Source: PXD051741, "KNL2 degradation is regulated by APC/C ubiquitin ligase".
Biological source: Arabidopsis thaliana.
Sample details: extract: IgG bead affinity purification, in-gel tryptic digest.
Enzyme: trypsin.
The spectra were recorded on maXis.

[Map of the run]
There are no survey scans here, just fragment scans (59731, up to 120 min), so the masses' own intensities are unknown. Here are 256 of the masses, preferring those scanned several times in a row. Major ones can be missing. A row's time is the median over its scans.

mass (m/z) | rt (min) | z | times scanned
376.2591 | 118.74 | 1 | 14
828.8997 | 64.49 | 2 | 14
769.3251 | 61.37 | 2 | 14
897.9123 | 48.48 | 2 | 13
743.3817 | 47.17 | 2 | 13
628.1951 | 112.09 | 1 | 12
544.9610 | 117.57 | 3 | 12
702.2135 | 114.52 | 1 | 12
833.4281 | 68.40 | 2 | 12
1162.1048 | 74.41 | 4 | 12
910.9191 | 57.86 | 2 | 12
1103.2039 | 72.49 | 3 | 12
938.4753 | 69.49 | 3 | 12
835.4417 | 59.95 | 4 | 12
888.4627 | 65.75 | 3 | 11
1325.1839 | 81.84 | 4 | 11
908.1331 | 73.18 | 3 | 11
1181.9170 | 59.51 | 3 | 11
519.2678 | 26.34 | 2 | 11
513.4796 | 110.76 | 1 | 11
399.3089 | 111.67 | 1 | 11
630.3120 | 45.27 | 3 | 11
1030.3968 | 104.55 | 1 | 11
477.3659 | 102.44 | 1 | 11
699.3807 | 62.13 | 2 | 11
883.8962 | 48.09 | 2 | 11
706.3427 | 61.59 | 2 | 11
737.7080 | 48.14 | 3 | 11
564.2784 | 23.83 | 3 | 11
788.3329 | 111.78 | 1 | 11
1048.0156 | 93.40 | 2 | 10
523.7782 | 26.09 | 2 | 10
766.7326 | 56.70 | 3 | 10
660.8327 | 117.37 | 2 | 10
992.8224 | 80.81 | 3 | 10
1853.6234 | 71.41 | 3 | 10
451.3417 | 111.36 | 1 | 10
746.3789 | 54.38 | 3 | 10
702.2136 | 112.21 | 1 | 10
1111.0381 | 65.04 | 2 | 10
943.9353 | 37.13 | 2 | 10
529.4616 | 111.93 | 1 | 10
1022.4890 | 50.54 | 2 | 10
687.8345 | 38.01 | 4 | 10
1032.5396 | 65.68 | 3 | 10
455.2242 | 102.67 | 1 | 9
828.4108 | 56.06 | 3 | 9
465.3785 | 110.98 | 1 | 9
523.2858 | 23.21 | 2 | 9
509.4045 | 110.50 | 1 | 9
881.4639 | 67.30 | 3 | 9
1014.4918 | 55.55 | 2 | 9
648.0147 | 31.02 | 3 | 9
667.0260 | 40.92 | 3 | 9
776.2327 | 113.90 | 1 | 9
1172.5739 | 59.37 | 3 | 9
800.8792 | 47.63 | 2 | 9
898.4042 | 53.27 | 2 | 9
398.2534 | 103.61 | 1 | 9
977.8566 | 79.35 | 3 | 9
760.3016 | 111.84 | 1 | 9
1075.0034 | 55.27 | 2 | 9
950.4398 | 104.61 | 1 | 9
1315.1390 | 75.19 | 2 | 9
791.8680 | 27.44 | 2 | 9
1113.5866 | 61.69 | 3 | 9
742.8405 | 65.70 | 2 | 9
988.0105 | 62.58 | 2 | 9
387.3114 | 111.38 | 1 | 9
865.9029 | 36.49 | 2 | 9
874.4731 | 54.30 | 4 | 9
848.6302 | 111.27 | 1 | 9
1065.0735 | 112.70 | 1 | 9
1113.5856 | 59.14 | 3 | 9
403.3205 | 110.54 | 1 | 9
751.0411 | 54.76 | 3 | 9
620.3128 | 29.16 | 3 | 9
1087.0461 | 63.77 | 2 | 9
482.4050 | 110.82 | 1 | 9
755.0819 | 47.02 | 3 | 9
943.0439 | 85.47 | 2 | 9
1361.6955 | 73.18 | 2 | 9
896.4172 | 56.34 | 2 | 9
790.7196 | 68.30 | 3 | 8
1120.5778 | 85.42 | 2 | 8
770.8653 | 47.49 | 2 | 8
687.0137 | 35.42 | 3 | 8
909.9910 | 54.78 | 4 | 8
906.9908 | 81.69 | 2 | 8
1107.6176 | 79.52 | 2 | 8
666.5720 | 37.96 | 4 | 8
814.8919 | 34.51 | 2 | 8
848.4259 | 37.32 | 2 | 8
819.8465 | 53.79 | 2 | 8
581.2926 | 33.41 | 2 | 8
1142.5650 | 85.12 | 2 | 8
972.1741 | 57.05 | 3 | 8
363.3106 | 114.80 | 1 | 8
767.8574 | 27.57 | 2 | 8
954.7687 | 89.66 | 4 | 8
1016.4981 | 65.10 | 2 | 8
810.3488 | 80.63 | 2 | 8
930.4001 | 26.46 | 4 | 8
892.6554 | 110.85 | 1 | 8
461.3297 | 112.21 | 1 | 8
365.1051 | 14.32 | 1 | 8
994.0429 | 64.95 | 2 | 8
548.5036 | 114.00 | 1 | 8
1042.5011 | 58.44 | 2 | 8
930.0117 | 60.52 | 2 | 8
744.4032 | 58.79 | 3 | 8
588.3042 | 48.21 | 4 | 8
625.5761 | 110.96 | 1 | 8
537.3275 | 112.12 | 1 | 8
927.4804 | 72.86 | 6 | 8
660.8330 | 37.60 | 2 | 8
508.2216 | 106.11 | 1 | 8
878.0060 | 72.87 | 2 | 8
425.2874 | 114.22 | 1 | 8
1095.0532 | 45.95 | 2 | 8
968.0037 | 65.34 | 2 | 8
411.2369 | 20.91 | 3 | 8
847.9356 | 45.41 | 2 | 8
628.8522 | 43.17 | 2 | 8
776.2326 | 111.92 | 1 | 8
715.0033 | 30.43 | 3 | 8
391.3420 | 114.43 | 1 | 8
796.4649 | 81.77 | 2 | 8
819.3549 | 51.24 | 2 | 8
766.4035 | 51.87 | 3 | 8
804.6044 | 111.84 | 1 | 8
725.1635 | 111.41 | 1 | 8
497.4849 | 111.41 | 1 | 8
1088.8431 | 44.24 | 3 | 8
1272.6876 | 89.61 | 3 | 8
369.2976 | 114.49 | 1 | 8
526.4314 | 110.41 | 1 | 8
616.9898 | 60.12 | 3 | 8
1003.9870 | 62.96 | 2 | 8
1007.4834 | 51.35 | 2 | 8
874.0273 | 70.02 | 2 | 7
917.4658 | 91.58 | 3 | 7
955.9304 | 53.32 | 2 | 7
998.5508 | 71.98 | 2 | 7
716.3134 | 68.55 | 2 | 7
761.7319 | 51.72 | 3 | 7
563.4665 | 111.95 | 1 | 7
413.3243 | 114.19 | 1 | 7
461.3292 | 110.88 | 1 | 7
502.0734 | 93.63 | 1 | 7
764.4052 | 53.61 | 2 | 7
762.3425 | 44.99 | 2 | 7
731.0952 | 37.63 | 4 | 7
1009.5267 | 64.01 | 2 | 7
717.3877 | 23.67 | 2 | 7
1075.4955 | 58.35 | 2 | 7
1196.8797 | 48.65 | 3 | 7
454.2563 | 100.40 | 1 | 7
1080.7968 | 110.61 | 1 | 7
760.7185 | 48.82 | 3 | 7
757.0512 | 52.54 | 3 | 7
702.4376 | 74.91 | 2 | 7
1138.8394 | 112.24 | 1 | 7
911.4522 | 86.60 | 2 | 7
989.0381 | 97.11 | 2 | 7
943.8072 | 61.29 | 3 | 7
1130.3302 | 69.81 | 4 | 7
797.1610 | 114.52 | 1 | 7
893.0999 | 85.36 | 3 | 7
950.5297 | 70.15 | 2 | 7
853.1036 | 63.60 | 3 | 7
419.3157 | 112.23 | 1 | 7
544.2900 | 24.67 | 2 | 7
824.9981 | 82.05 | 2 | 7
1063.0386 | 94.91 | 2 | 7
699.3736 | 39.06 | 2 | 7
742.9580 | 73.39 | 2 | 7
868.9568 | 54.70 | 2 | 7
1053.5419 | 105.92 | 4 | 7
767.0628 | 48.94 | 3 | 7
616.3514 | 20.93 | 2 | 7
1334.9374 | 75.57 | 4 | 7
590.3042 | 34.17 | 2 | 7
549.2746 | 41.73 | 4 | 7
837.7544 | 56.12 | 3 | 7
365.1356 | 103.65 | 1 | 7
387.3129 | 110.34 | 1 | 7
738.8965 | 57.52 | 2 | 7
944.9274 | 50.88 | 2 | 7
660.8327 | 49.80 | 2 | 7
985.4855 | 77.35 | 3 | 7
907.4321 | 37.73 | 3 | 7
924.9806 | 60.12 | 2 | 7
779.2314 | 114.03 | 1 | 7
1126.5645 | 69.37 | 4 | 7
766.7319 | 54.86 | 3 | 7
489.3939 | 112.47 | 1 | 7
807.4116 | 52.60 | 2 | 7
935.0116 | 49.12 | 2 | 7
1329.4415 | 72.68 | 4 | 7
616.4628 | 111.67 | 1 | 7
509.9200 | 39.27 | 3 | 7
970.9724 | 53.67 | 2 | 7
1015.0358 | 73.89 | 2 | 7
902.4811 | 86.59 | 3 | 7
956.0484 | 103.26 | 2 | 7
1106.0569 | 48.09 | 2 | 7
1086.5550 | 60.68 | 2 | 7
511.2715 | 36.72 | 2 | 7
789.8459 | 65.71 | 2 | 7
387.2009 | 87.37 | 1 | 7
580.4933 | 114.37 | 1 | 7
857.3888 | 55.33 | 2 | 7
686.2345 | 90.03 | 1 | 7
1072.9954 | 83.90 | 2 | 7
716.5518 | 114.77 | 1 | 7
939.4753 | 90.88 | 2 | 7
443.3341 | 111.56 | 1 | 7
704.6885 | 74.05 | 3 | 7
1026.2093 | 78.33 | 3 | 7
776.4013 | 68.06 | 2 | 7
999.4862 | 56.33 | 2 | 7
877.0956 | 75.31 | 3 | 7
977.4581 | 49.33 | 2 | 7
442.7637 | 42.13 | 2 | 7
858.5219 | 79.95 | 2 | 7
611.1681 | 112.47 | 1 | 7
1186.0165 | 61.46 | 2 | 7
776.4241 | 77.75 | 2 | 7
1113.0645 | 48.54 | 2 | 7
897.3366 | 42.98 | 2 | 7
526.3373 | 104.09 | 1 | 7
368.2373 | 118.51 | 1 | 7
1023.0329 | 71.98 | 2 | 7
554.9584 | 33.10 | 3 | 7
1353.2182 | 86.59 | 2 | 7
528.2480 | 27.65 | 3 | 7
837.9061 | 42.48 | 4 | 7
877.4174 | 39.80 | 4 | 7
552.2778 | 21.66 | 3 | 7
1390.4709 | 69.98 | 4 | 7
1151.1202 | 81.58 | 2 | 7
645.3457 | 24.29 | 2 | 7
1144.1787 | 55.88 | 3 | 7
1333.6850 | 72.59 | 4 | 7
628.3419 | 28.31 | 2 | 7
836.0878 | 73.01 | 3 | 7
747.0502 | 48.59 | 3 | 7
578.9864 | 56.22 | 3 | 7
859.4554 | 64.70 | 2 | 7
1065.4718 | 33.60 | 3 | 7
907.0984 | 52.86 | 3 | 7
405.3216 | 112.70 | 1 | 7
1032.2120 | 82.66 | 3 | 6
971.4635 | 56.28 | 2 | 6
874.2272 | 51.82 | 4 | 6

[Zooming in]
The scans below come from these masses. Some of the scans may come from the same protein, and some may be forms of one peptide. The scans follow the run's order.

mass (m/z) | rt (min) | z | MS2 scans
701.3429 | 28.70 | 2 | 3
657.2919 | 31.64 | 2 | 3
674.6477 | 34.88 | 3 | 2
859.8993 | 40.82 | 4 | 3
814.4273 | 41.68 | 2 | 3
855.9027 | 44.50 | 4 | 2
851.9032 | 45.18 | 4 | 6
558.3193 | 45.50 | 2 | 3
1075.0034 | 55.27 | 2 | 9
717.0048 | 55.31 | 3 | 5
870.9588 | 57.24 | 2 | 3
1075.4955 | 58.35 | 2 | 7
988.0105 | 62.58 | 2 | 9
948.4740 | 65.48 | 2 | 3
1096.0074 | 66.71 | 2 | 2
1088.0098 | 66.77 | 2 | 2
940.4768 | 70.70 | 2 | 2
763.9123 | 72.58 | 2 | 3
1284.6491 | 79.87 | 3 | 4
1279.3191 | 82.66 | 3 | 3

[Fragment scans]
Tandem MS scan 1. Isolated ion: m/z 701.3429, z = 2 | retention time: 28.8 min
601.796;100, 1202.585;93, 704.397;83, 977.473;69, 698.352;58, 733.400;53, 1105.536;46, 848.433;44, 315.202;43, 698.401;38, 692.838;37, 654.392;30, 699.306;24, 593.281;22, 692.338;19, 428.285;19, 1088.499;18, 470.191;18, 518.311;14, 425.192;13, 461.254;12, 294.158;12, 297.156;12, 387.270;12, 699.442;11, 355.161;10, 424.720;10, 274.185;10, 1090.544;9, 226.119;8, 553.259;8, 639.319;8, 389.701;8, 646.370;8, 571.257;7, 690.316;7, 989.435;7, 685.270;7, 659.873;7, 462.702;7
Match: QAPQEDSQMLVR
ID confidence: 0.50
Other contenders: QAPQEDSQMIVR (0.50)
These differ only by I and L, which have the same mass.
Annotation (top candidate): 226.12 (internal PQ), 274.19 (y2), 297.16 (b3), 355.16 (internal PQE), 387.27 (y3), 424.72 (y7^2), 470.19 (internal PQED), 518.31 (y4), 593.28 (y10-17^2), 601.80 (y10^2), 646.37 (y5), 692.34 (parent-18^2), 692.84 (parent-17^2), 733.40 (y6), 848.43 (y7), 977.47 (y8), 1088.50 (y9-17), 1105.54 (y9), 1202.59 (y10)

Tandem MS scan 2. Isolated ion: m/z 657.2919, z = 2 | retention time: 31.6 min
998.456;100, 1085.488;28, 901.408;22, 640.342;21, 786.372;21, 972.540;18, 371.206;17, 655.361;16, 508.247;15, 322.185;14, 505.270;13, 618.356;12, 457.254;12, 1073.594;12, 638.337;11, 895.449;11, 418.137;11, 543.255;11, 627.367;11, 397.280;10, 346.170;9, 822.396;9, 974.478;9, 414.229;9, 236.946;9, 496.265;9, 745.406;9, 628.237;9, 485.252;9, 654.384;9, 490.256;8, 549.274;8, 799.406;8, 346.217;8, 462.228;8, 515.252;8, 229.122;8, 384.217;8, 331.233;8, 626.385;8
Match: NNSPDETAYFR
ID confidence: 0.99
Annotation: 322.19 (y2), 485.25 (y3), 543.26 (y9^2), 786.37 (y6), 901.41 (y7), 998.46 (y8), 1085.49 (y9)

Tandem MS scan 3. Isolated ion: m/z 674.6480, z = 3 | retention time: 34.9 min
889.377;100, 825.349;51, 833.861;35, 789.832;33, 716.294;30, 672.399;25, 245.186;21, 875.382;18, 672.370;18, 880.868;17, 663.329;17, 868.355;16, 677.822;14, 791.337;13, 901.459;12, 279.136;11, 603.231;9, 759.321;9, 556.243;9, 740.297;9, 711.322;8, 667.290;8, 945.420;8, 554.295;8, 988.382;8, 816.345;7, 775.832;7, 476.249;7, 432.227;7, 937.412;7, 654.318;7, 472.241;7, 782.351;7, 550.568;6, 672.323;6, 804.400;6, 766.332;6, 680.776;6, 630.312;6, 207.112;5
Match: NMGYHHQPEHEAFAQLL
ID confidence: 0.99
Annotation: 245.19 (y2), 603.23 (b5), 680.78 (b11^2), 716.29 (b12^2), 740.30 (b6), 789.83 (b13^2), 816.35 (b14-18^2), 825.35 (b14^2), 868.36 (b7), 880.87 (b15-17^2), 889.38 (b15^2), 937.41 (b16-17^2)

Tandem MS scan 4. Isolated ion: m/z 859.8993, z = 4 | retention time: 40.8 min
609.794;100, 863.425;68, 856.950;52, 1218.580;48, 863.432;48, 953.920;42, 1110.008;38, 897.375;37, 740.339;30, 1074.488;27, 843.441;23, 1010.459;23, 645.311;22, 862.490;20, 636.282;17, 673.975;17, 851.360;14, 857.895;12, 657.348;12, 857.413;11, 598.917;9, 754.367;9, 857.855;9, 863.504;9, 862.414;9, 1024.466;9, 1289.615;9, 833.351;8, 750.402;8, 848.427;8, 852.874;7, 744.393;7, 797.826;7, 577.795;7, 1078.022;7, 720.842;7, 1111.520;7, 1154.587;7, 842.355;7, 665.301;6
Match: NM[Oxidation]GYHHQPEHEAFAQLLQAPQEDSQM[Oxidation]LVR
ID confidence: 0.90
Annotation: 577.80 (y10-64^2), 609.79 (y10^2), 636.28 (b16^3), 645.31 (y11^2), 673.98 (b17^3), 740.34 (b19^3), 797.83 (b13^2), 833.35 (b14^2), 897.38 (b15^2), 953.92 (b16^2), 1010.46 (b17^2), 1074.49 (b18^2), 1110.01 (b19^2), 1154.59 (y10-64), 1218.58 (y10), 1289.62 (y11)

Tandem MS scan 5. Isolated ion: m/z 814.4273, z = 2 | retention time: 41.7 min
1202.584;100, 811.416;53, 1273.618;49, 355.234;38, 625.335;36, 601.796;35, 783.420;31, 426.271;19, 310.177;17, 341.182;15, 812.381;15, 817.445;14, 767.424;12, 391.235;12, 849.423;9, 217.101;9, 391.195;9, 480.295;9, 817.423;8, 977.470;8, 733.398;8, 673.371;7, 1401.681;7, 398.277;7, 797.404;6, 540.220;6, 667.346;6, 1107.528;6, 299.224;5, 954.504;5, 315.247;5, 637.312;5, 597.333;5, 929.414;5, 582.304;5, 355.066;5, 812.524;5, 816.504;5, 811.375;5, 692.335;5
Match: LLQAPQEDSQMLVR
ID confidence: 0.45
Other contenders: LLQAPQEDSQMIVR (0.45)
These differ only by I and L, which have the same mass.
Annotation (top candidate): 355.23 (b3), 398.28 (a4), 426.27 (b4), 601.80 (y10^2), 637.31 (y11^2), 692.34 (y12-18^2), 733.40 (y6), 977.47 (y8), 1202.58 (y10), 1273.62 (y11), 1401.68 (y12)

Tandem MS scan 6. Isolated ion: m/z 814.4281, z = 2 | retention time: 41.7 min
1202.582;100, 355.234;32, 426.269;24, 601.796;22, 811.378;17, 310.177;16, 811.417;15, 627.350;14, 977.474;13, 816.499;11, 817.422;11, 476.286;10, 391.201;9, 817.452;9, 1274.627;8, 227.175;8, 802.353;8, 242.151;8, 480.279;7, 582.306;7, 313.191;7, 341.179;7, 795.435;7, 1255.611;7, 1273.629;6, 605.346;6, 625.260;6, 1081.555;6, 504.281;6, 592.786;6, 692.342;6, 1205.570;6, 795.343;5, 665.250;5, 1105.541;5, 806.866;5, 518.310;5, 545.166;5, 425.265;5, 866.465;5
Match: LLQAPQEDSQMLVR
ID confidence: 0.45
Other contenders: LLQAPQEDSQMIVR (0.45)
These differ only by I and L, which have the same mass.
Annotation (top candidate): 227.18 (b2), 242.15 (internal LQ), 355.23 (b3), 426.27 (b4), 518.31 (y4), 592.79 (y10-18^2), 601.80 (y10^2), 692.34 (y12-18^2), 977.47 (y8), 1105.54 (y9), 1202.58 (y10), 1255.61 (y11-18), 1273.63 (y11), 1274.63 (y11 isotope)

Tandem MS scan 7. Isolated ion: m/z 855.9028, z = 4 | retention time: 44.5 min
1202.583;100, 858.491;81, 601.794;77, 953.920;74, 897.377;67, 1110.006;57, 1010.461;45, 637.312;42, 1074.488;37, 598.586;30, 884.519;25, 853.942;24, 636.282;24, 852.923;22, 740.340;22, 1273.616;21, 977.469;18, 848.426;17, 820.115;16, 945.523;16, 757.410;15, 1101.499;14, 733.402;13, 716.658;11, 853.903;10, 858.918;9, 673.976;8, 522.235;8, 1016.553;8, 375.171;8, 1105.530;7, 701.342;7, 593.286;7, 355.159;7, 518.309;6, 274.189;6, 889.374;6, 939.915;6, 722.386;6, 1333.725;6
Match: NM[Oxidation]GYHHQPEHEAFAQLLQAPQEDSQMLVR
ID confidence: 0.50
Other contenders: NM[Oxidation]GYHHQPEHQAFAELLQAPQEDSQMIVR (0.40)
More than one sequence is compatible with the scan.
Annotation (top candidate): 274.19 (y2), 355.16 (internal QPE), 518.31 (y4), 593.29 (y10-17^2), 598.59 (b15^3), 601.79 (y10^2), 636.28 (b16^3), 637.31 (y11^2), 673.98 (b17^3), 701.34 (y12^2), 716.66 (b18^3), 733.40 (y6), 740.34 (b19^3), 848.43 (y7), 897.38 (b15^2), 953.92 (b16^2), 977.47 (y8), 1010.46 (b17^2), 1074.49 (b18^2), 1101.50 (b19-17^2), 1105.53 (y9), 1110.01 (b19^2), 1202.58 (y10), 1273.62 (y11)

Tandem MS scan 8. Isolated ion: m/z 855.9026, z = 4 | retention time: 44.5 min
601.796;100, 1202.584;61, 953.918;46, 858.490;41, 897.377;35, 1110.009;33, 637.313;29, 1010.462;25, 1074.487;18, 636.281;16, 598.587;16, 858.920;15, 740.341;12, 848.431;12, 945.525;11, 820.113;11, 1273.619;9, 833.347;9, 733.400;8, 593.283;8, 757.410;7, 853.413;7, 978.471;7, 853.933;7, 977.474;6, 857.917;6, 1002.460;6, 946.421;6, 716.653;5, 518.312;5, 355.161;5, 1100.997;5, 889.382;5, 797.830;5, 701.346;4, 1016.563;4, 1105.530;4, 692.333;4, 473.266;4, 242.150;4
Against scan 4, this peptide measures about 15.99 Da lighter. Recurring here: scan 4's b14^2, b15^2, b16^2, b16^3, b17^2, b18^2, b19^2 and b19^3. Shifted by that mass, divided by the ion's charge: scan 4's y10 to 1202.58, y10^2 to 601.80, y11 to 1273.62, y11^2 to 637.31.
Match: NM[Oxidation]GYHHQPEHEAFAQLLQAPQEDSQMLVR
ID confidence: 0.90
Annotation: 242.15 (internal QL), 355.16 (internal QPE), 518.31 (y4), 593.28 (y10-17^2), 598.59 (b15^3), 601.80 (y10^2), 636.28 (b16^3), 637.31 (y11^2), 692.33 (y12-18^2), 701.35 (y12^2), 733.40 (y6), 740.34 (b19^3), 797.83 (b13^2), 833.35 (b14^2), 848.43 (y7), 897.38 (b15^2), 953.92 (b16^2), 977.47 (y8), 978.47 (y8 isotope), 1010.46 (b17^2), 1074.49 (b18^2), 1101.00 (b19-18^2), 1105.53 (y9), 1110.01 (b19^2), 1202.58 (y10), 1273.62 (y11)

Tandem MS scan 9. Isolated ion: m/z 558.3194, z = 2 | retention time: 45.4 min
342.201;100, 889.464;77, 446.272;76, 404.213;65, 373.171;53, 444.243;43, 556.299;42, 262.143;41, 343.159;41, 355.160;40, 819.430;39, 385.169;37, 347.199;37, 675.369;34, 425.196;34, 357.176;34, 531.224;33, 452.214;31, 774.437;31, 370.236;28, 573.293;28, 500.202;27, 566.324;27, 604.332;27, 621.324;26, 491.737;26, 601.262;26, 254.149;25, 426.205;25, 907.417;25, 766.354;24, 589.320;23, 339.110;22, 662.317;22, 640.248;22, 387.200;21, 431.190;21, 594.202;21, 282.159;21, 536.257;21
Match: LLDVASIAADK
ID confidence: 0.99
Annotation: 262.14 (y2), 342.20 (b3), 373.17 (internal DVAS), 404.21 (y4), 604.33 (y6), 675.37 (y7), 774.44 (y8), 889.46 (y9)

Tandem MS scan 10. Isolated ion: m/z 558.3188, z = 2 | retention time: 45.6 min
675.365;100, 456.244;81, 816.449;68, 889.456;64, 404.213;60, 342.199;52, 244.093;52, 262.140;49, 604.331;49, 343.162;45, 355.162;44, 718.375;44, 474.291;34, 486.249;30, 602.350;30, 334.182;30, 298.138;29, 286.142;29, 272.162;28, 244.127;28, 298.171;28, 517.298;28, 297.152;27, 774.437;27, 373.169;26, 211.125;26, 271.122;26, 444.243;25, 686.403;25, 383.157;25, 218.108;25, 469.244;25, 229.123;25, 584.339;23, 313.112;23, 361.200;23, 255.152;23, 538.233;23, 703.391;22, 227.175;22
The same precursor as scan 9 and at about the same time. Shared peaks include that scan's b3, y2, y4, y6, y7, y8 and y9.
Match: LLDVASIAADK
ID confidence: 0.99
Annotation: 227.18 (b2), 244.13 (y2-18), 262.14 (y2), 272.16 (internal ASI), 342.20 (b3), 373.17 (internal DVAS), 404.21 (y4), 517.30 (y5), 604.33 (y6), 675.37 (y7), 774.44 (y8), 889.46 (y9)

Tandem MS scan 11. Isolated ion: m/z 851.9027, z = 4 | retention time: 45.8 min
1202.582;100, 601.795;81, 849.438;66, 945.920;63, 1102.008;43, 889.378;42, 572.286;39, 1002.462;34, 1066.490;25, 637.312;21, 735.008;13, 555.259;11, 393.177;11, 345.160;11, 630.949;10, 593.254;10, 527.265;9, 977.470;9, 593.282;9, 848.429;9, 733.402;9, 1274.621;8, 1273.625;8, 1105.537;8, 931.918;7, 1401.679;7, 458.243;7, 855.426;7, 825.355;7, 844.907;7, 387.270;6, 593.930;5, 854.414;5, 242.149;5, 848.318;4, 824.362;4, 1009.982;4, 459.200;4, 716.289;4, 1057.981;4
Against scan 8, the neutral mass is about 16.00 Da lighter. Recurring here: scan 8's y6, y7, y8, y9, y10, y10^2, y11 and y11^2. Moved by the same mass, divided by the ion's charge: scan 8's b14^2 to 825.36, b15^2 to 889.38, b15^3 to 593.25, b16^2 to 945.92, b16^3 to 630.95.
Match: NMGYHHQPEHEAFAQLLQAPQEDSQMLVR
ID confidence: 0.75
Other contenders: NMGYHHQPEHQAFAELLQAPQEDSQMIVR (0.15)
More than one sequence is compatible with the scan.
Annotation (top candidate): 242.15 (internal QL), 387.27 (y3), 593.25 (b15^3), 593.28 (y10-17^2), 601.80 (y10^2), 630.95 (b16^3), 637.31 (y11^2), 716.29 (b12^2), 733.40 (y6), 735.01 (b19^3), 825.36 (b14^2), 848.43 (y7), 889.38 (b15^2), 945.92 (b16^2), 977.47 (y8), 1002.46 (b17^2), 1057.98 (b18-17^2), 1066.49 (b18^2), 1102.01 (b19^2), 1105.54 (y9), 1202.58 (y10), 1273.63 (y11), 1274.62 (y11 isotope), 1401.68 (y12)

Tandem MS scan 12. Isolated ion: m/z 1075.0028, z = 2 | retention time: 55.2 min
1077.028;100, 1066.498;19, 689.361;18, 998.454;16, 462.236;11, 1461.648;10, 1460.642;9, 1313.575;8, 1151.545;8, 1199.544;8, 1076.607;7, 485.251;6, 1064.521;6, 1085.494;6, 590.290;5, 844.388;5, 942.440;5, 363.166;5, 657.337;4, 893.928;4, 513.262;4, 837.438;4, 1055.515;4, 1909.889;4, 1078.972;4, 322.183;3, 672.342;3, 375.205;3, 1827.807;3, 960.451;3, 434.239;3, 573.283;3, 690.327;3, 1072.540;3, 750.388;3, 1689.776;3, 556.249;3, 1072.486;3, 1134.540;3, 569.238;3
Relative to scan 2, the neutral mass is about 835.42 Da heavier. The peaks in common include scan 2's y2, y3, y8 and y9.
Match: SQFVQVFNNSPDETAYFR
ID confidence: 0.99
Annotation: 322.18 (y2), 363.17 (b3), 375.21 (internal QFV), 434.24 (a4), 462.24 (b4), 485.25 (y3), 590.29 (b5), 657.34 (y5), 672.34 (b6-17), 689.36 (b6), 844.39 (y14^2), 893.93 (y15^2), 998.45 (y8), 1064.52 (b9), 1066.50 (parent-17^2), 1085.49 (y9), 1134.54 (b10-17), 1151.55 (b10), 1199.54 (y10), 1313.58 (y11), 1460.64 (y12), 1461.65 (y12 isotope), 1827.81 (b16)

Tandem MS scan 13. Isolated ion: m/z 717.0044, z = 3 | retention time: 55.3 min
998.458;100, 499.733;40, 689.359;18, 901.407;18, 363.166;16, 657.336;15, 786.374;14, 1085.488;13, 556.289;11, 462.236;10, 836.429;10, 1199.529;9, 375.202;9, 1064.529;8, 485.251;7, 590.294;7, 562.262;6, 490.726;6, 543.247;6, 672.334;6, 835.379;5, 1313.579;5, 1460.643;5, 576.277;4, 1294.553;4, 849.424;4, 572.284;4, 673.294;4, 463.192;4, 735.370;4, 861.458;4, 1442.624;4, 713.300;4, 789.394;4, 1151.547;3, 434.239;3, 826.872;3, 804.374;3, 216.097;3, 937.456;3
The same neutral mass as scan 12, in a different charge state and at about the same time. Recurring here: scan 12's b10, y3, y5, y8, y9, y10, y11 and y12.
Match: SQFVQVFNNSPDETAYFR
ID confidence: 0.99
Annotation: 216.10 (b2), 363.17 (b3), 375.20 (internal QFV), 434.24 (a4), 462.24 (b4), 463.19 (internal FNNS), 485.25 (y3), 490.73 (y8-18^2), 499.73 (y8^2), 543.25 (y9^2), 556.29 (y4), 572.28 (b5-18), 590.29 (b5), 657.34 (y5), 672.33 (b6-17), 689.36 (b6), 786.37 (y6), 835.38 (y14-18^2), 836.43 (b7), 901.41 (y7), 998.46 (y8), 1064.53 (b9), 1085.49 (y9), 1151.55 (b10), 1199.53 (y10), 1313.58 (y11), 1442.62 (y12-18), 1460.64 (y12)

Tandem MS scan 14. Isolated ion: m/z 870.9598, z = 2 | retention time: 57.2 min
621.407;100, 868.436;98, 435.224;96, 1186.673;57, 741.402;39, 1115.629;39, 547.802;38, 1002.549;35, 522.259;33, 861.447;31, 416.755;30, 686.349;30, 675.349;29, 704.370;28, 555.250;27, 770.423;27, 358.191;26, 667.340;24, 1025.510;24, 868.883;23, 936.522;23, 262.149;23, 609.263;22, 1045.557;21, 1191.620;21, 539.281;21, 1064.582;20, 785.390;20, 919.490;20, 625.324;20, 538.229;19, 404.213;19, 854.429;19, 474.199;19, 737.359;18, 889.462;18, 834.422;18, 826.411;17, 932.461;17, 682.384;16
Match: NSGPQAALLDVASIAADK
ID confidence: 0.90
Annotation: 404.21 (y4), 538.23 (b6-17), 555.25 (b6), 609.26 (b7-17), 770.42 (y16^2), 889.46 (y9), 1002.55 (y10), 1115.63 (y11), 1186.67 (y12)

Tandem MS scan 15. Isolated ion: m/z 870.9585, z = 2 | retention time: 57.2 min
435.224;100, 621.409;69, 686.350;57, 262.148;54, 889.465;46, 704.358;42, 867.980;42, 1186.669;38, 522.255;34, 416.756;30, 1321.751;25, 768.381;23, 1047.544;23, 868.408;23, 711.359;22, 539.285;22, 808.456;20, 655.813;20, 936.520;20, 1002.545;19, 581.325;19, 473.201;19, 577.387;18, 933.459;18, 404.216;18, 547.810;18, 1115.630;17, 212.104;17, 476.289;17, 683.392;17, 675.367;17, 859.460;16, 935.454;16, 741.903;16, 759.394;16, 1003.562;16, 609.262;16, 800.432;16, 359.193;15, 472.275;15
Same precursor as scan 14 and at about the same time. The peaks in common include that scan's y4, y9, y10, y11 and y12.
Match: NSGPQAALLDVASIAADK
ID confidence: 0.90
Annotation: 404.22 (y4), 609.26 (b7-17), 675.37 (y7), 889.47 (y9), 1002.55 (y10), 1115.63 (y11), 1186.67 (y12)

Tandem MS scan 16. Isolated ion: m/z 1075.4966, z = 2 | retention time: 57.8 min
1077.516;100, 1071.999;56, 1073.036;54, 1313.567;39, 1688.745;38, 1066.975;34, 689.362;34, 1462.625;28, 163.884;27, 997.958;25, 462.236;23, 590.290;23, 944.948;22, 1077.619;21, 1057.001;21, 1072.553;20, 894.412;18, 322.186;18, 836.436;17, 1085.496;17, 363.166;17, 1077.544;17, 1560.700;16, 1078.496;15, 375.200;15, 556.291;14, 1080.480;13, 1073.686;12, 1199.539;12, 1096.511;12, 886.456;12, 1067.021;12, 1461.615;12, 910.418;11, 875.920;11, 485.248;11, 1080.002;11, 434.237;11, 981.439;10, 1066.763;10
Relative to scan 13, this peptide measures about 0.99 Da heavier. The peaks in common include that scan's b4, b5, b6, b7, y3, y4, y9 and y10. Moved by the same mass: that scan's y12 to 1461.62.
Match: SQFVQVFN[Deamidated]NSPDETAYFR
ID confidence: 0.55
Annotation: 322.19 (y2), 363.17 (b3), 375.20 (internal QFV), 434.24 (a4), 462.24 (b4), 485.25 (y3), 556.29 (y4), 590.29 (b5), 689.36 (b6), 836.44 (b7), 894.41 (y15^2), 981.44 (y8-17), 1066.98 (parent-17^2), 1085.50 (y9), 1199.54 (y10), 1461.62 (y12), 1560.70 (y13), 1688.75 (y14)

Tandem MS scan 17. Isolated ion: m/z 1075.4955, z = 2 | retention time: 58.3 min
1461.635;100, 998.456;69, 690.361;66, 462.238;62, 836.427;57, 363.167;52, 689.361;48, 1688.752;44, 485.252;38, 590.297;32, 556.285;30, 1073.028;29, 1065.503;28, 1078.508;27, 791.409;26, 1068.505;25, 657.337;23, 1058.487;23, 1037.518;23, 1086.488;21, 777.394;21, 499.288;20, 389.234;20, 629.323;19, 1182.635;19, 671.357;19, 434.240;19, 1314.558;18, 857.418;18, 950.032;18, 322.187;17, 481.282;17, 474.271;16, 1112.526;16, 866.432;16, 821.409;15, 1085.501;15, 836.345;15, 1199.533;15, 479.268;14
Against scan 13, the neutral mass is about 0.99 Da heavier. The peaks in common include that scan's b6, b7, y3, y4, y5, y8, y9 and y10. Shifted by that mass: that scan's b9 to 1065.50, y11 to 1314.56, y12 to 1461.64.
Match: SQFVQVFN[Deamidated]NSPDETAYFR
ID confidence: 0.90
Other contenders: SQFVQVFNN[Deamidated]SPDETAYFR (0.05)
The peaks do not settle the modification site.
Annotation (top candidate): 322.19 (y2), 363.17 (b3), 434.24 (a4), 462.24 (b4), 474.27 (internal FVQV), 485.25 (y3), 556.29 (y4), 590.30 (b5), 657.34 (y5), 671.36 (b6-18), 689.36 (b6), 836.43 (b7), 998.46 (y8), 1065.50 (b9), 1085.50 (y9), 1199.53 (y10), 1314.56 (y11), 1461.64 (y12), 1688.75 (y14)

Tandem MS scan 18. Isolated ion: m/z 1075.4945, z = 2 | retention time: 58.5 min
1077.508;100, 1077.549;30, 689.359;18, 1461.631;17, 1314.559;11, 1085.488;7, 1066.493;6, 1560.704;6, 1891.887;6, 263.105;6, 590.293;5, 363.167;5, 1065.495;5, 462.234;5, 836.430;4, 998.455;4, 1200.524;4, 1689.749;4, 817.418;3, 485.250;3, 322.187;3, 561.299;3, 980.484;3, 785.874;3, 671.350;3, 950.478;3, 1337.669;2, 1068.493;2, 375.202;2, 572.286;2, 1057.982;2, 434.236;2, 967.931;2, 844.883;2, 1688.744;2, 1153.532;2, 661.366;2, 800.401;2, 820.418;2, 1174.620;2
The same precursor as scan 17 and at about the same time. A modification may sit on another residue here, which would move the fragments between the two sites. Recurring here: scan 17's b9, y2, y3, y8, y9, y11, y12 and y14.
Match: SQFVQVFNN[Deamidated]SPDETAYFR
ID confidence: 0.99
Annotation: 322.19 (y2), 363.17 (b3), 375.20 (internal QFV), 434.24 (a4), 462.23 (b4), 485.25 (y3), 572.29 (b5-18), 590.29 (b5), 661.37 (a6), 671.35 (b6-18), 689.36 (b6), 836.43 (b7), 844.88 (y14^2), 950.48 (b8), 998.46 (y8), 1065.50 (b9), 1066.49 (parent-18^2), 1085.49 (y9), 1200.52 (y10), 1314.56 (y11), 1461.63 (y12), 1560.70 (y13), 1688.74 (y14)

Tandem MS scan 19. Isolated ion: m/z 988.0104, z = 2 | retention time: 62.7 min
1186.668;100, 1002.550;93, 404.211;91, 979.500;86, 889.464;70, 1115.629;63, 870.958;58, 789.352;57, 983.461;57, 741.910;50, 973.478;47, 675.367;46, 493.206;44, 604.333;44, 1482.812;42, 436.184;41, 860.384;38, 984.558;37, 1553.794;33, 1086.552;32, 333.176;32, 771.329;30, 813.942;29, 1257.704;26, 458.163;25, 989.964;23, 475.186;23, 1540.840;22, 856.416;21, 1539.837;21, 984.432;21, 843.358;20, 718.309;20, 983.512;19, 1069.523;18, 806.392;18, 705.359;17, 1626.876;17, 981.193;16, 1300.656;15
Compared with scan 14, the neutral mass is about 234.10 Da heavier. The peaks in common include scan 14's y4, y9, y10, y11 and y12. Moved by the same mass: scan 14's b6 to 789.35 (b8 here).
Match: SFNSGPQAALLDVASIAADK
ID confidence: 0.99
Annotation: 333.18 (y3), 404.21 (y4), 436.18 (b4), 475.19 (b5-18), 493.21 (b5), 604.33 (y6), 675.37 (y7), 718.31 (b7), 741.91 (y15^2), 771.33 (b8-18), 789.35 (b8), 813.94 (y17^2), 843.36 (b9-17), 860.38 (b9), 870.96 (y18^2), 889.46 (y9), 973.48 (b10), 979.50 (parent-17^2), 1002.55 (y10), 1069.52 (b11-17), 1086.55 (b11), 1115.63 (y11), 1186.67 (y12), 1257.70 (y13), 1300.66 (b13), 1482.81 (y15), 1539.84 (y16), 1540.84 (y16 isotope), 1553.79 (b16-18), 1626.88 (y17)

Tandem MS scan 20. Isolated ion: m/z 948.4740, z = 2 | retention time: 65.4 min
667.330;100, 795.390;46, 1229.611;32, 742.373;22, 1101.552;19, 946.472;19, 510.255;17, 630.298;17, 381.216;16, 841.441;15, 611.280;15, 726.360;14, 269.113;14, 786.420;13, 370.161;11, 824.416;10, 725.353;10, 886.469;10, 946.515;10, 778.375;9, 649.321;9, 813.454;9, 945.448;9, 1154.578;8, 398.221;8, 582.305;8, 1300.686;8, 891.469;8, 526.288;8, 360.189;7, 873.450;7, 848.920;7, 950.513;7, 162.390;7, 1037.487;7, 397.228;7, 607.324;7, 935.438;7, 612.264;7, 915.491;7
Match: ENISNAIVM[Oxidation]IQPSLTSY
ID confidence: 0.90
Annotation: 269.11 (y2), 370.16 (y3), 611.28 (b6-18), 612.26 (b6-17), 649.32 (y6-18), 667.33 (y6), 725.35 (b7-17), 742.37 (b7), 795.39 (y7), 824.42 (b8-17), 841.44 (b8), 1037.49 (y9-18), 1101.55 (b10), 1154.58 (y10), 1229.61 (b11)

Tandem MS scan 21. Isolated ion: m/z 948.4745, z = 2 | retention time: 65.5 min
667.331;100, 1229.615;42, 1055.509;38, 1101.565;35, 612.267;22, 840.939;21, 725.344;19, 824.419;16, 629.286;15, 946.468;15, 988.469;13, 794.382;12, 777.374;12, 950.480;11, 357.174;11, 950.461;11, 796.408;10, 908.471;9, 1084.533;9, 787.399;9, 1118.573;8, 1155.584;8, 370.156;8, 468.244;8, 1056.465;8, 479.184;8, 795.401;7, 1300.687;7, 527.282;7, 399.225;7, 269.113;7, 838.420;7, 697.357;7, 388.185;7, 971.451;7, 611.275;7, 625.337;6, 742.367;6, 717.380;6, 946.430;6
The same precursor as scan 20 and at about the same time. Recurring here: that scan's b7, b10, b11, y2, y3, y6 and y7.
Match: ENISNAIVM[Oxidation]IQPSLTSY
ID confidence: 0.98
Annotation: 269.11 (y2), 357.17 (b3), 370.16 (y3), 399.23 (internal PSLT), 611.28 (b6-18), 612.27 (b6-17), 629.29 (b6), 667.33 (y6), 725.34 (b7-17), 742.37 (b7), 777.37 (y7-18), 795.40 (y7), 824.42 (b8-17), 908.47 (y8), 971.45 (b9-17), 988.47 (b9), 1055.51 (y9), 1084.53 (b10-17), 1101.57 (b10), 1229.62 (b11)

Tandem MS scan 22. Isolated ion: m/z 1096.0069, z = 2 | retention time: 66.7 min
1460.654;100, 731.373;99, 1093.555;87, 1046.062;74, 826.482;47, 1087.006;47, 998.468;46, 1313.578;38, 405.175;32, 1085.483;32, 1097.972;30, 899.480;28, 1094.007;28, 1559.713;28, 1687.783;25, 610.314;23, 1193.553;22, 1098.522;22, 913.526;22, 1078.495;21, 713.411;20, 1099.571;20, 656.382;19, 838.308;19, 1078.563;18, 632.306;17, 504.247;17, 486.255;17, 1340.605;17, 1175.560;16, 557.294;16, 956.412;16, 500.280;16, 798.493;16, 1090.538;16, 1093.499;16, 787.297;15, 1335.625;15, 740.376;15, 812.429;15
Match: [Acetyl]-SQFVQVFNNSPDETAYFR
ID confidence: 0.35
Annotation: 405.18 (b3), 504.25 (b4), 632.31 (b5), 731.37 (b6), 998.47 (y8), 1085.48 (y9), 1087.01 (parent-18^2), 1175.56 (b10-18), 1193.55 (b10), 1313.58 (y11), 1460.65 (y12), 1559.71 (y13), 1687.78 (y14)

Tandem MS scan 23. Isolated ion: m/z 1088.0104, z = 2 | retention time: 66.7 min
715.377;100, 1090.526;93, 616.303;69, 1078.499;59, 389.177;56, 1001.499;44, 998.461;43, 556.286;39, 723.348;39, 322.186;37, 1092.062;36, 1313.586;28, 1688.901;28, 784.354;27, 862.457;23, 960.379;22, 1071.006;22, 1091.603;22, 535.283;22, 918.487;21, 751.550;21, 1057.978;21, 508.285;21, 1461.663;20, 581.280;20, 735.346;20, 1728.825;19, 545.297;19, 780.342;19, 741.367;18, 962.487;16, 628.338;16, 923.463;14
Match: [Delta:H(2)C(2)]-SQFVQVFNNSPDETAYFR
ID confidence: 0.40
Annotation: 322.19 (y2), 389.18 (b3), 556.29 (y4), 616.30 (b5), 715.38 (b6), 862.46 (b7), 998.46 (y8), 1090.53 (b9), 1313.59 (y11)

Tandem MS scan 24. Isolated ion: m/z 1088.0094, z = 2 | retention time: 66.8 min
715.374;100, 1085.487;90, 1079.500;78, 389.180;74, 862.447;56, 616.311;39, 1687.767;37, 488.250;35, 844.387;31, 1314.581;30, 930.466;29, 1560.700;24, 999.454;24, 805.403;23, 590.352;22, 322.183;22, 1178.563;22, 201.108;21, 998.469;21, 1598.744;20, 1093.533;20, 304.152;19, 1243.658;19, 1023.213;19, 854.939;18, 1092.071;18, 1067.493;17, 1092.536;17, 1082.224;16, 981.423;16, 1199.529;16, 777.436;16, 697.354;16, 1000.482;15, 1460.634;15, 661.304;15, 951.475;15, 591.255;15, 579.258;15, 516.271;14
Relative to scan 13, this peptide measures about 26.01 Da heavier. Recurring here: that scan's y8, y9, y10 and y12. Moved by the same mass: scan 13's b3 to 389.18, b4 to 488.25, b5 to 616.31, b6 to 715.37, b7 to 862.45.
Match: [Delta:H(2)C(2)]-SQFVQVFNNSPDETAYFR
ID confidence: 0.90
Annotation: 322.18 (y2), 389.18 (b3), 488.25 (b4), 591.26 (y10-18^2), 616.31 (b5), 697.35 (b6-18), 715.37 (b6), 844.39 (y14^2), 862.45 (b7), 981.42 (y8-17), 998.47 (y8), 1067.49 (y9-18), 1079.50 (parent-17^2), 1085.49 (y9), 1199.53 (y10), 1460.63 (y12), 1687.77 (y14)

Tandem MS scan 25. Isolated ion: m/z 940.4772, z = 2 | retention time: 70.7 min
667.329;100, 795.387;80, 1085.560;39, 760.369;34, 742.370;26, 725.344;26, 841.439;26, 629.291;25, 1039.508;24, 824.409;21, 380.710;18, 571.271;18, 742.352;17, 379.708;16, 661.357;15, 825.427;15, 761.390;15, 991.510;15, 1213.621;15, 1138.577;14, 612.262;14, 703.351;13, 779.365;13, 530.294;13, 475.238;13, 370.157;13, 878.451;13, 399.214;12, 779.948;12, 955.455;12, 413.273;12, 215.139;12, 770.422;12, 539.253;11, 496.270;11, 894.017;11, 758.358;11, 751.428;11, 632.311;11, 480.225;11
Relative to scan 20, this peptide measures about 15.99 Da lighter. Shared peaks include that scan's b7, b8, y3, y6 and y7. Shifted by that mass: that scan's b10 to 1085.56, b11 to 1213.62, y10 to 1138.58.
Match: ENISNAIVMIQPSLTSY
ID confidence: 0.80
Other contenders: NEISNAIVMIQPSLTSY (0.10)
The order of two neighbouring residues is in doubt.
Annotation (top candidate): 215.14 (internal LT), 370.16 (y3), 612.26 (b6-17), 629.29 (b6), 667.33 (y6), 725.34 (b7-17), 742.37 (b7), 795.39 (y7), 824.41 (b8-17), 841.44 (b8), 955.46 (b9-17), 1039.51 (y9), 1085.56 (b10), 1138.58 (y10), 1213.62 (b11)

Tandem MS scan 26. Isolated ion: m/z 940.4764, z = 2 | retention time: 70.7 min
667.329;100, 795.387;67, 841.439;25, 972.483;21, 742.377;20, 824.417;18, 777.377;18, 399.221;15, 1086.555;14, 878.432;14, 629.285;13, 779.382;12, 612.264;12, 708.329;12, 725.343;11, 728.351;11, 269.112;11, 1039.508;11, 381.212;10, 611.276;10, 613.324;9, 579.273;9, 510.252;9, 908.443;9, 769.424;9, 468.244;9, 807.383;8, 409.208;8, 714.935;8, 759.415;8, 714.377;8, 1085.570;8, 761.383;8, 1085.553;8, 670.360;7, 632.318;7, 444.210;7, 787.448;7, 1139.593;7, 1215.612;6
Relative to scan 20, this peptide measures about 16.00 Da lighter. Recurring here: scan 20's b7, b8, y2, y6 and y7. Moved by the same mass: that scan's b10 to 1085.57.
Match: ENISNAIVMIQPSLTSY
ID confidence: 0.98
Annotation: 269.11 (y2), 399.22 (internal PSLT), 444.21 (b4), 611.28 (b6-18), 612.26 (b6-17), 629.29 (b6), 667.33 (y6), 714.38 (a7), 725.34 (b7-17), 742.38 (b7), 777.38 (y7-18), 795.39 (y7), 824.42 (b8-17), 841.44 (b8), 972.48 (b9), 1039.51 (y9), 1085.57 (b10)

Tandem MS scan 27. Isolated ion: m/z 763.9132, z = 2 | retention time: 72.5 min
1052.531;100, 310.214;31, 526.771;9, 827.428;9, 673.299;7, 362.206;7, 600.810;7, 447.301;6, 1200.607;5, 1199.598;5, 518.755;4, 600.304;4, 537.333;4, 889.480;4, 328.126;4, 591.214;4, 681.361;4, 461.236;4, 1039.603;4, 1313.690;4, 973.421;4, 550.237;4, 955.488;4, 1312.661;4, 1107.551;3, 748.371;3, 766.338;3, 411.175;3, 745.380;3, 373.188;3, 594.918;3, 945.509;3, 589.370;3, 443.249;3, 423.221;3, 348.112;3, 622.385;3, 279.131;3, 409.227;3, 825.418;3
Match: LTLFPQFMFNLR
ID confidence: 0.85
Annotation: 310.21 (b3-18), 362.21 (internal TLF), 373.19 (internal FPQ), 526.77 (y8^2), 600.30 (y9^2), 827.43 (y6), 955.49 (y7), 1052.53 (y8), 1107.55 (b9-18), 1199.60 (y9), 1200.61 (y9 isotope)

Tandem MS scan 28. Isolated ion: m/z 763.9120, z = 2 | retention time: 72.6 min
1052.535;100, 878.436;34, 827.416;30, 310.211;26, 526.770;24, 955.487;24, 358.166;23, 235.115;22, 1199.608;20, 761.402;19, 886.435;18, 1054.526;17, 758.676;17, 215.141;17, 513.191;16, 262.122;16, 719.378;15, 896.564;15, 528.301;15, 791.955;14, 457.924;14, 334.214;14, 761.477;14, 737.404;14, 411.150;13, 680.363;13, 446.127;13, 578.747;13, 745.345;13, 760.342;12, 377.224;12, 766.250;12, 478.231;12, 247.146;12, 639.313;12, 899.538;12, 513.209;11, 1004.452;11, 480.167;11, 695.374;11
The same precursor as scan 27 and at about the same time. The peaks in common include scan 27's y6, y7, y8, y8^2 and y9.
Match: LTLFPQFMFNLR
ID confidence: 0.99
Annotation: 215.14 (b2), 310.21 (b3-18), 526.77 (y8^2), 680.36 (y5), 827.42 (y6), 955.49 (y7), 1052.54 (y8), 1199.61 (y9)

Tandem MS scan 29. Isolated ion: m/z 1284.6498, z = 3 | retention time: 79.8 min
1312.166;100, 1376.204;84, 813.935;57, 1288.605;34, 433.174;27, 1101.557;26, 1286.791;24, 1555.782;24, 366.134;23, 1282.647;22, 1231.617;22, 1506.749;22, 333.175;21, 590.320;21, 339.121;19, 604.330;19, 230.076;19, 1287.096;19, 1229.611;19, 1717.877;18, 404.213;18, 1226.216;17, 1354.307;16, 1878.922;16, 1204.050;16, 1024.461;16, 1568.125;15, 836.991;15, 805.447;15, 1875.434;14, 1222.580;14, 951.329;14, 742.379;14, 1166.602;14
Compared with scan 21, the neutral mass is about 1955.99 Da heavier. The peaks in common include that scan's b7, b10 and b11.
Match: ENISNAIVM[Oxidation]IQPSLTSYSFNSGPQAALLDVASIAADK
ID confidence: 0.60
Annotation: 333.18 (y3), 404.21 (y4), 604.33 (y6), 742.38 (b7), 813.94 (y17^2), 1101.56 (b10), 1229.61 (b11), 1312.17 (y26^2), 1376.20 (y27^2), 1555.78 (y30^2)

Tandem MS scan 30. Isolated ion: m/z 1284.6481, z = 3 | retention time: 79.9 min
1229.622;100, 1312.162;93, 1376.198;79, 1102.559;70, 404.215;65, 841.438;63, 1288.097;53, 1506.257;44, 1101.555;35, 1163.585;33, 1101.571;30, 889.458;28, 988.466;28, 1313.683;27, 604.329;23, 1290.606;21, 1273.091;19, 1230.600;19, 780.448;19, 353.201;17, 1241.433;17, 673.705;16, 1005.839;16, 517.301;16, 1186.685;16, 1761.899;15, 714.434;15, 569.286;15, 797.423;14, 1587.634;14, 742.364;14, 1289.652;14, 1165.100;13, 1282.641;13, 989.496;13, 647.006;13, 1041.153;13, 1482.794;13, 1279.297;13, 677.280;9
Against scan 21, the neutral mass is about 1955.99 Da heavier. The peaks in common include scan 21's b7, b9, b10 and b11.
Match: ENISNAIVM[Oxidation]IQPSLTSYSFNSGPQAALLDVASIAADK
ID confidence: 0.90
Annotation: 404.22 (y4), 517.30 (y5), 604.33 (y6), 742.36 (b7), 841.44 (b8), 889.46 (y9), 988.47 (b9), 1101.56 (b10), 1163.59 (y23^2), 1186.69 (y12), 1229.62 (b11), 1312.16 (y26^2), 1376.20 (y27^2), 1482.79 (y15), 1506.26 (y29^2)

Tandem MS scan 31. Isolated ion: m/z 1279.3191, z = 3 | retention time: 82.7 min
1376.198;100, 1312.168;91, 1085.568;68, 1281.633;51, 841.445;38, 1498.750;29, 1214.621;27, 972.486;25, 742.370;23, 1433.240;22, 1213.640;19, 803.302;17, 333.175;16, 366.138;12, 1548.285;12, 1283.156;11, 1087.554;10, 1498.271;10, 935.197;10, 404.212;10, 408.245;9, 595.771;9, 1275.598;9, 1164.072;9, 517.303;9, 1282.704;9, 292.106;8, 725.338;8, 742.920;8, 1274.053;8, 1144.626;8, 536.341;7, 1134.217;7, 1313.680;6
Against scan 30, the neutral mass is about 15.99 Da lighter. The peaks in common include that scan's b7, b8, y4, y5, y26^2 and y27^2. Shifted by that mass, divided by the ion's charge: scan 30's b9 to 972.49, b10 to 1085.57, b11 to 1213.64, y29^2 to 1498.27.
Match: ENISNAIVMIQPSLTSYSFNSGPQAALLDVASIAADK
ID confidence: 0.60
Annotation: 333.18 (y3), 404.21 (y4), 517.30 (y5), 725.34 (b7-17), 742.37 (b7), 841.45 (b8), 972.49 (b9), 1085.57 (b10), 1213.64 (b11), 1312.17 (y26^2), 1376.20 (y27^2), 1498.27 (y29^2)

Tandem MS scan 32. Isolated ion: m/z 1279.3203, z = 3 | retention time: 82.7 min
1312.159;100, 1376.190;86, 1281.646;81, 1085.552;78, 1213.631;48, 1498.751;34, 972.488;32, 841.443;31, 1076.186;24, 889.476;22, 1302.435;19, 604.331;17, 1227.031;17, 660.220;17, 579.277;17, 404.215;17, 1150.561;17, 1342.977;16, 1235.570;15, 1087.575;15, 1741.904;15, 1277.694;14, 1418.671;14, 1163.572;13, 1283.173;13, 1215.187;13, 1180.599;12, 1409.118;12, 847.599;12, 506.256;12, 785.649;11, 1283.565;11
Compared with scan 30, the neutral mass is about 15.98 Da lighter. The peaks in common include that scan's b8, y4, y6, y9, y23^2, y26^2 and y27^2. Shifted by that mass: scan 30's b9 to 972.49, b10 to 1085.55, b11 to 1213.63.
Match: ENISNAIVMIQPSLTSYSFNSGPQAALLDVASIAADK
ID confidence: 0.60
Annotation: 404.22 (y4), 604.33 (y6), 841.44 (b8), 889.48 (y9), 972.49 (b9), 1085.55 (b10), 1163.57 (y23^2), 1213.63 (b11), 1312.16 (y26^2), 1376.19 (y27^2)

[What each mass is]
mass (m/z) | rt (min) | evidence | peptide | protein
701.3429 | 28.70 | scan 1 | QAPQEDSQMLVR (I or L uncertain) | SEC23F (or a close relative)
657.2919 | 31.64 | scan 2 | NNSPDETAYFR | SEC23F (or a close relative)
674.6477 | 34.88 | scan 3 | NMGYHHQPEHEAFAQLL | SEC23F
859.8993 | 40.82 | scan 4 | NM[Oxidation]GYHHQPEHEAFAQLLQAPQEDSQM[Oxidation]LVR | SEC23F
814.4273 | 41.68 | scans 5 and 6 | LLQAPQEDSQMLVR (I or L uncertain) | SEC23F (or a close relative)
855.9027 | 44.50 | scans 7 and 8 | NM[Oxidation]GYHHQPEHEAFAQLLQAPQEDSQMLVR | SEC23F
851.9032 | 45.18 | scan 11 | NMGYHHQPEHEAFAQLLQAPQEDSQMLVR (uncertain) | SEC23F, if the peptide is right
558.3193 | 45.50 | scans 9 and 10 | LLDVASIAADK | SEC23F
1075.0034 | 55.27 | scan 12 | SQFVQVFNNSPDETAYFR | SEC23F (or a close relative)
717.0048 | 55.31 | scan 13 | SQFVQVFNNSPDETAYFR | SEC23F (or a close relative)
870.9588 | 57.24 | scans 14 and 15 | NSGPQAALLDVASIAADK | SEC23F
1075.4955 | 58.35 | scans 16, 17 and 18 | SQFVQVFNN[Deamidated]SPDETAYFR | SEC23F (or a close relative)
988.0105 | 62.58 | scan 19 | SFNSGPQAALLDVASIAADK | SEC23F
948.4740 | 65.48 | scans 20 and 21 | ENISNAIVM[Oxidation]IQPSLTSY | SEC23F
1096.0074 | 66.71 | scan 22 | [Acetyl]-SQFVQVFNNSPDETAYFR (only a guess) | SEC23F (or a close relative), if the peptide is right
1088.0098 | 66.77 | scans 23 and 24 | [Delta:H(2)C(2)]-SQFVQVFNNSPDETAYFR | SEC23F (or a close relative)
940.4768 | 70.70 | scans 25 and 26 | ENISNAIVMIQPSLTSY | SEC23F
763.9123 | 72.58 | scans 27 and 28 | LTLFPQFMFNLR | SEC23F
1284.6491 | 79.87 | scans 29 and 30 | ENISNAIVM[Oxidation]IQPSLTSYSFNSGPQAALLDVASIAADK | SEC23F
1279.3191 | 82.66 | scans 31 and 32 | ENISNAIVMIQPSLTSYSFNSGPQAALLDVASIAADK (uncertain) | SEC23F, if the peptide is right

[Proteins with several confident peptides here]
- Scans 1, 2, 3, 4, 5, 6, 8, 9, 10, 12, 13, 14, 15, 17, 18, 19, 20, 21, 24, 26, 27, 28 and 30: 12 peptides of Protein transport protein SEC23 F (SEC23F, Q8VXX0). These scans cover residues 584-595, 597-614, 620-656 and 679-707 of its 772 residues. 4 of the peptides could also come from a close relative. Scans 7, 11, 16, 22, 23, 25, 29, 31 and 32 may belong here too.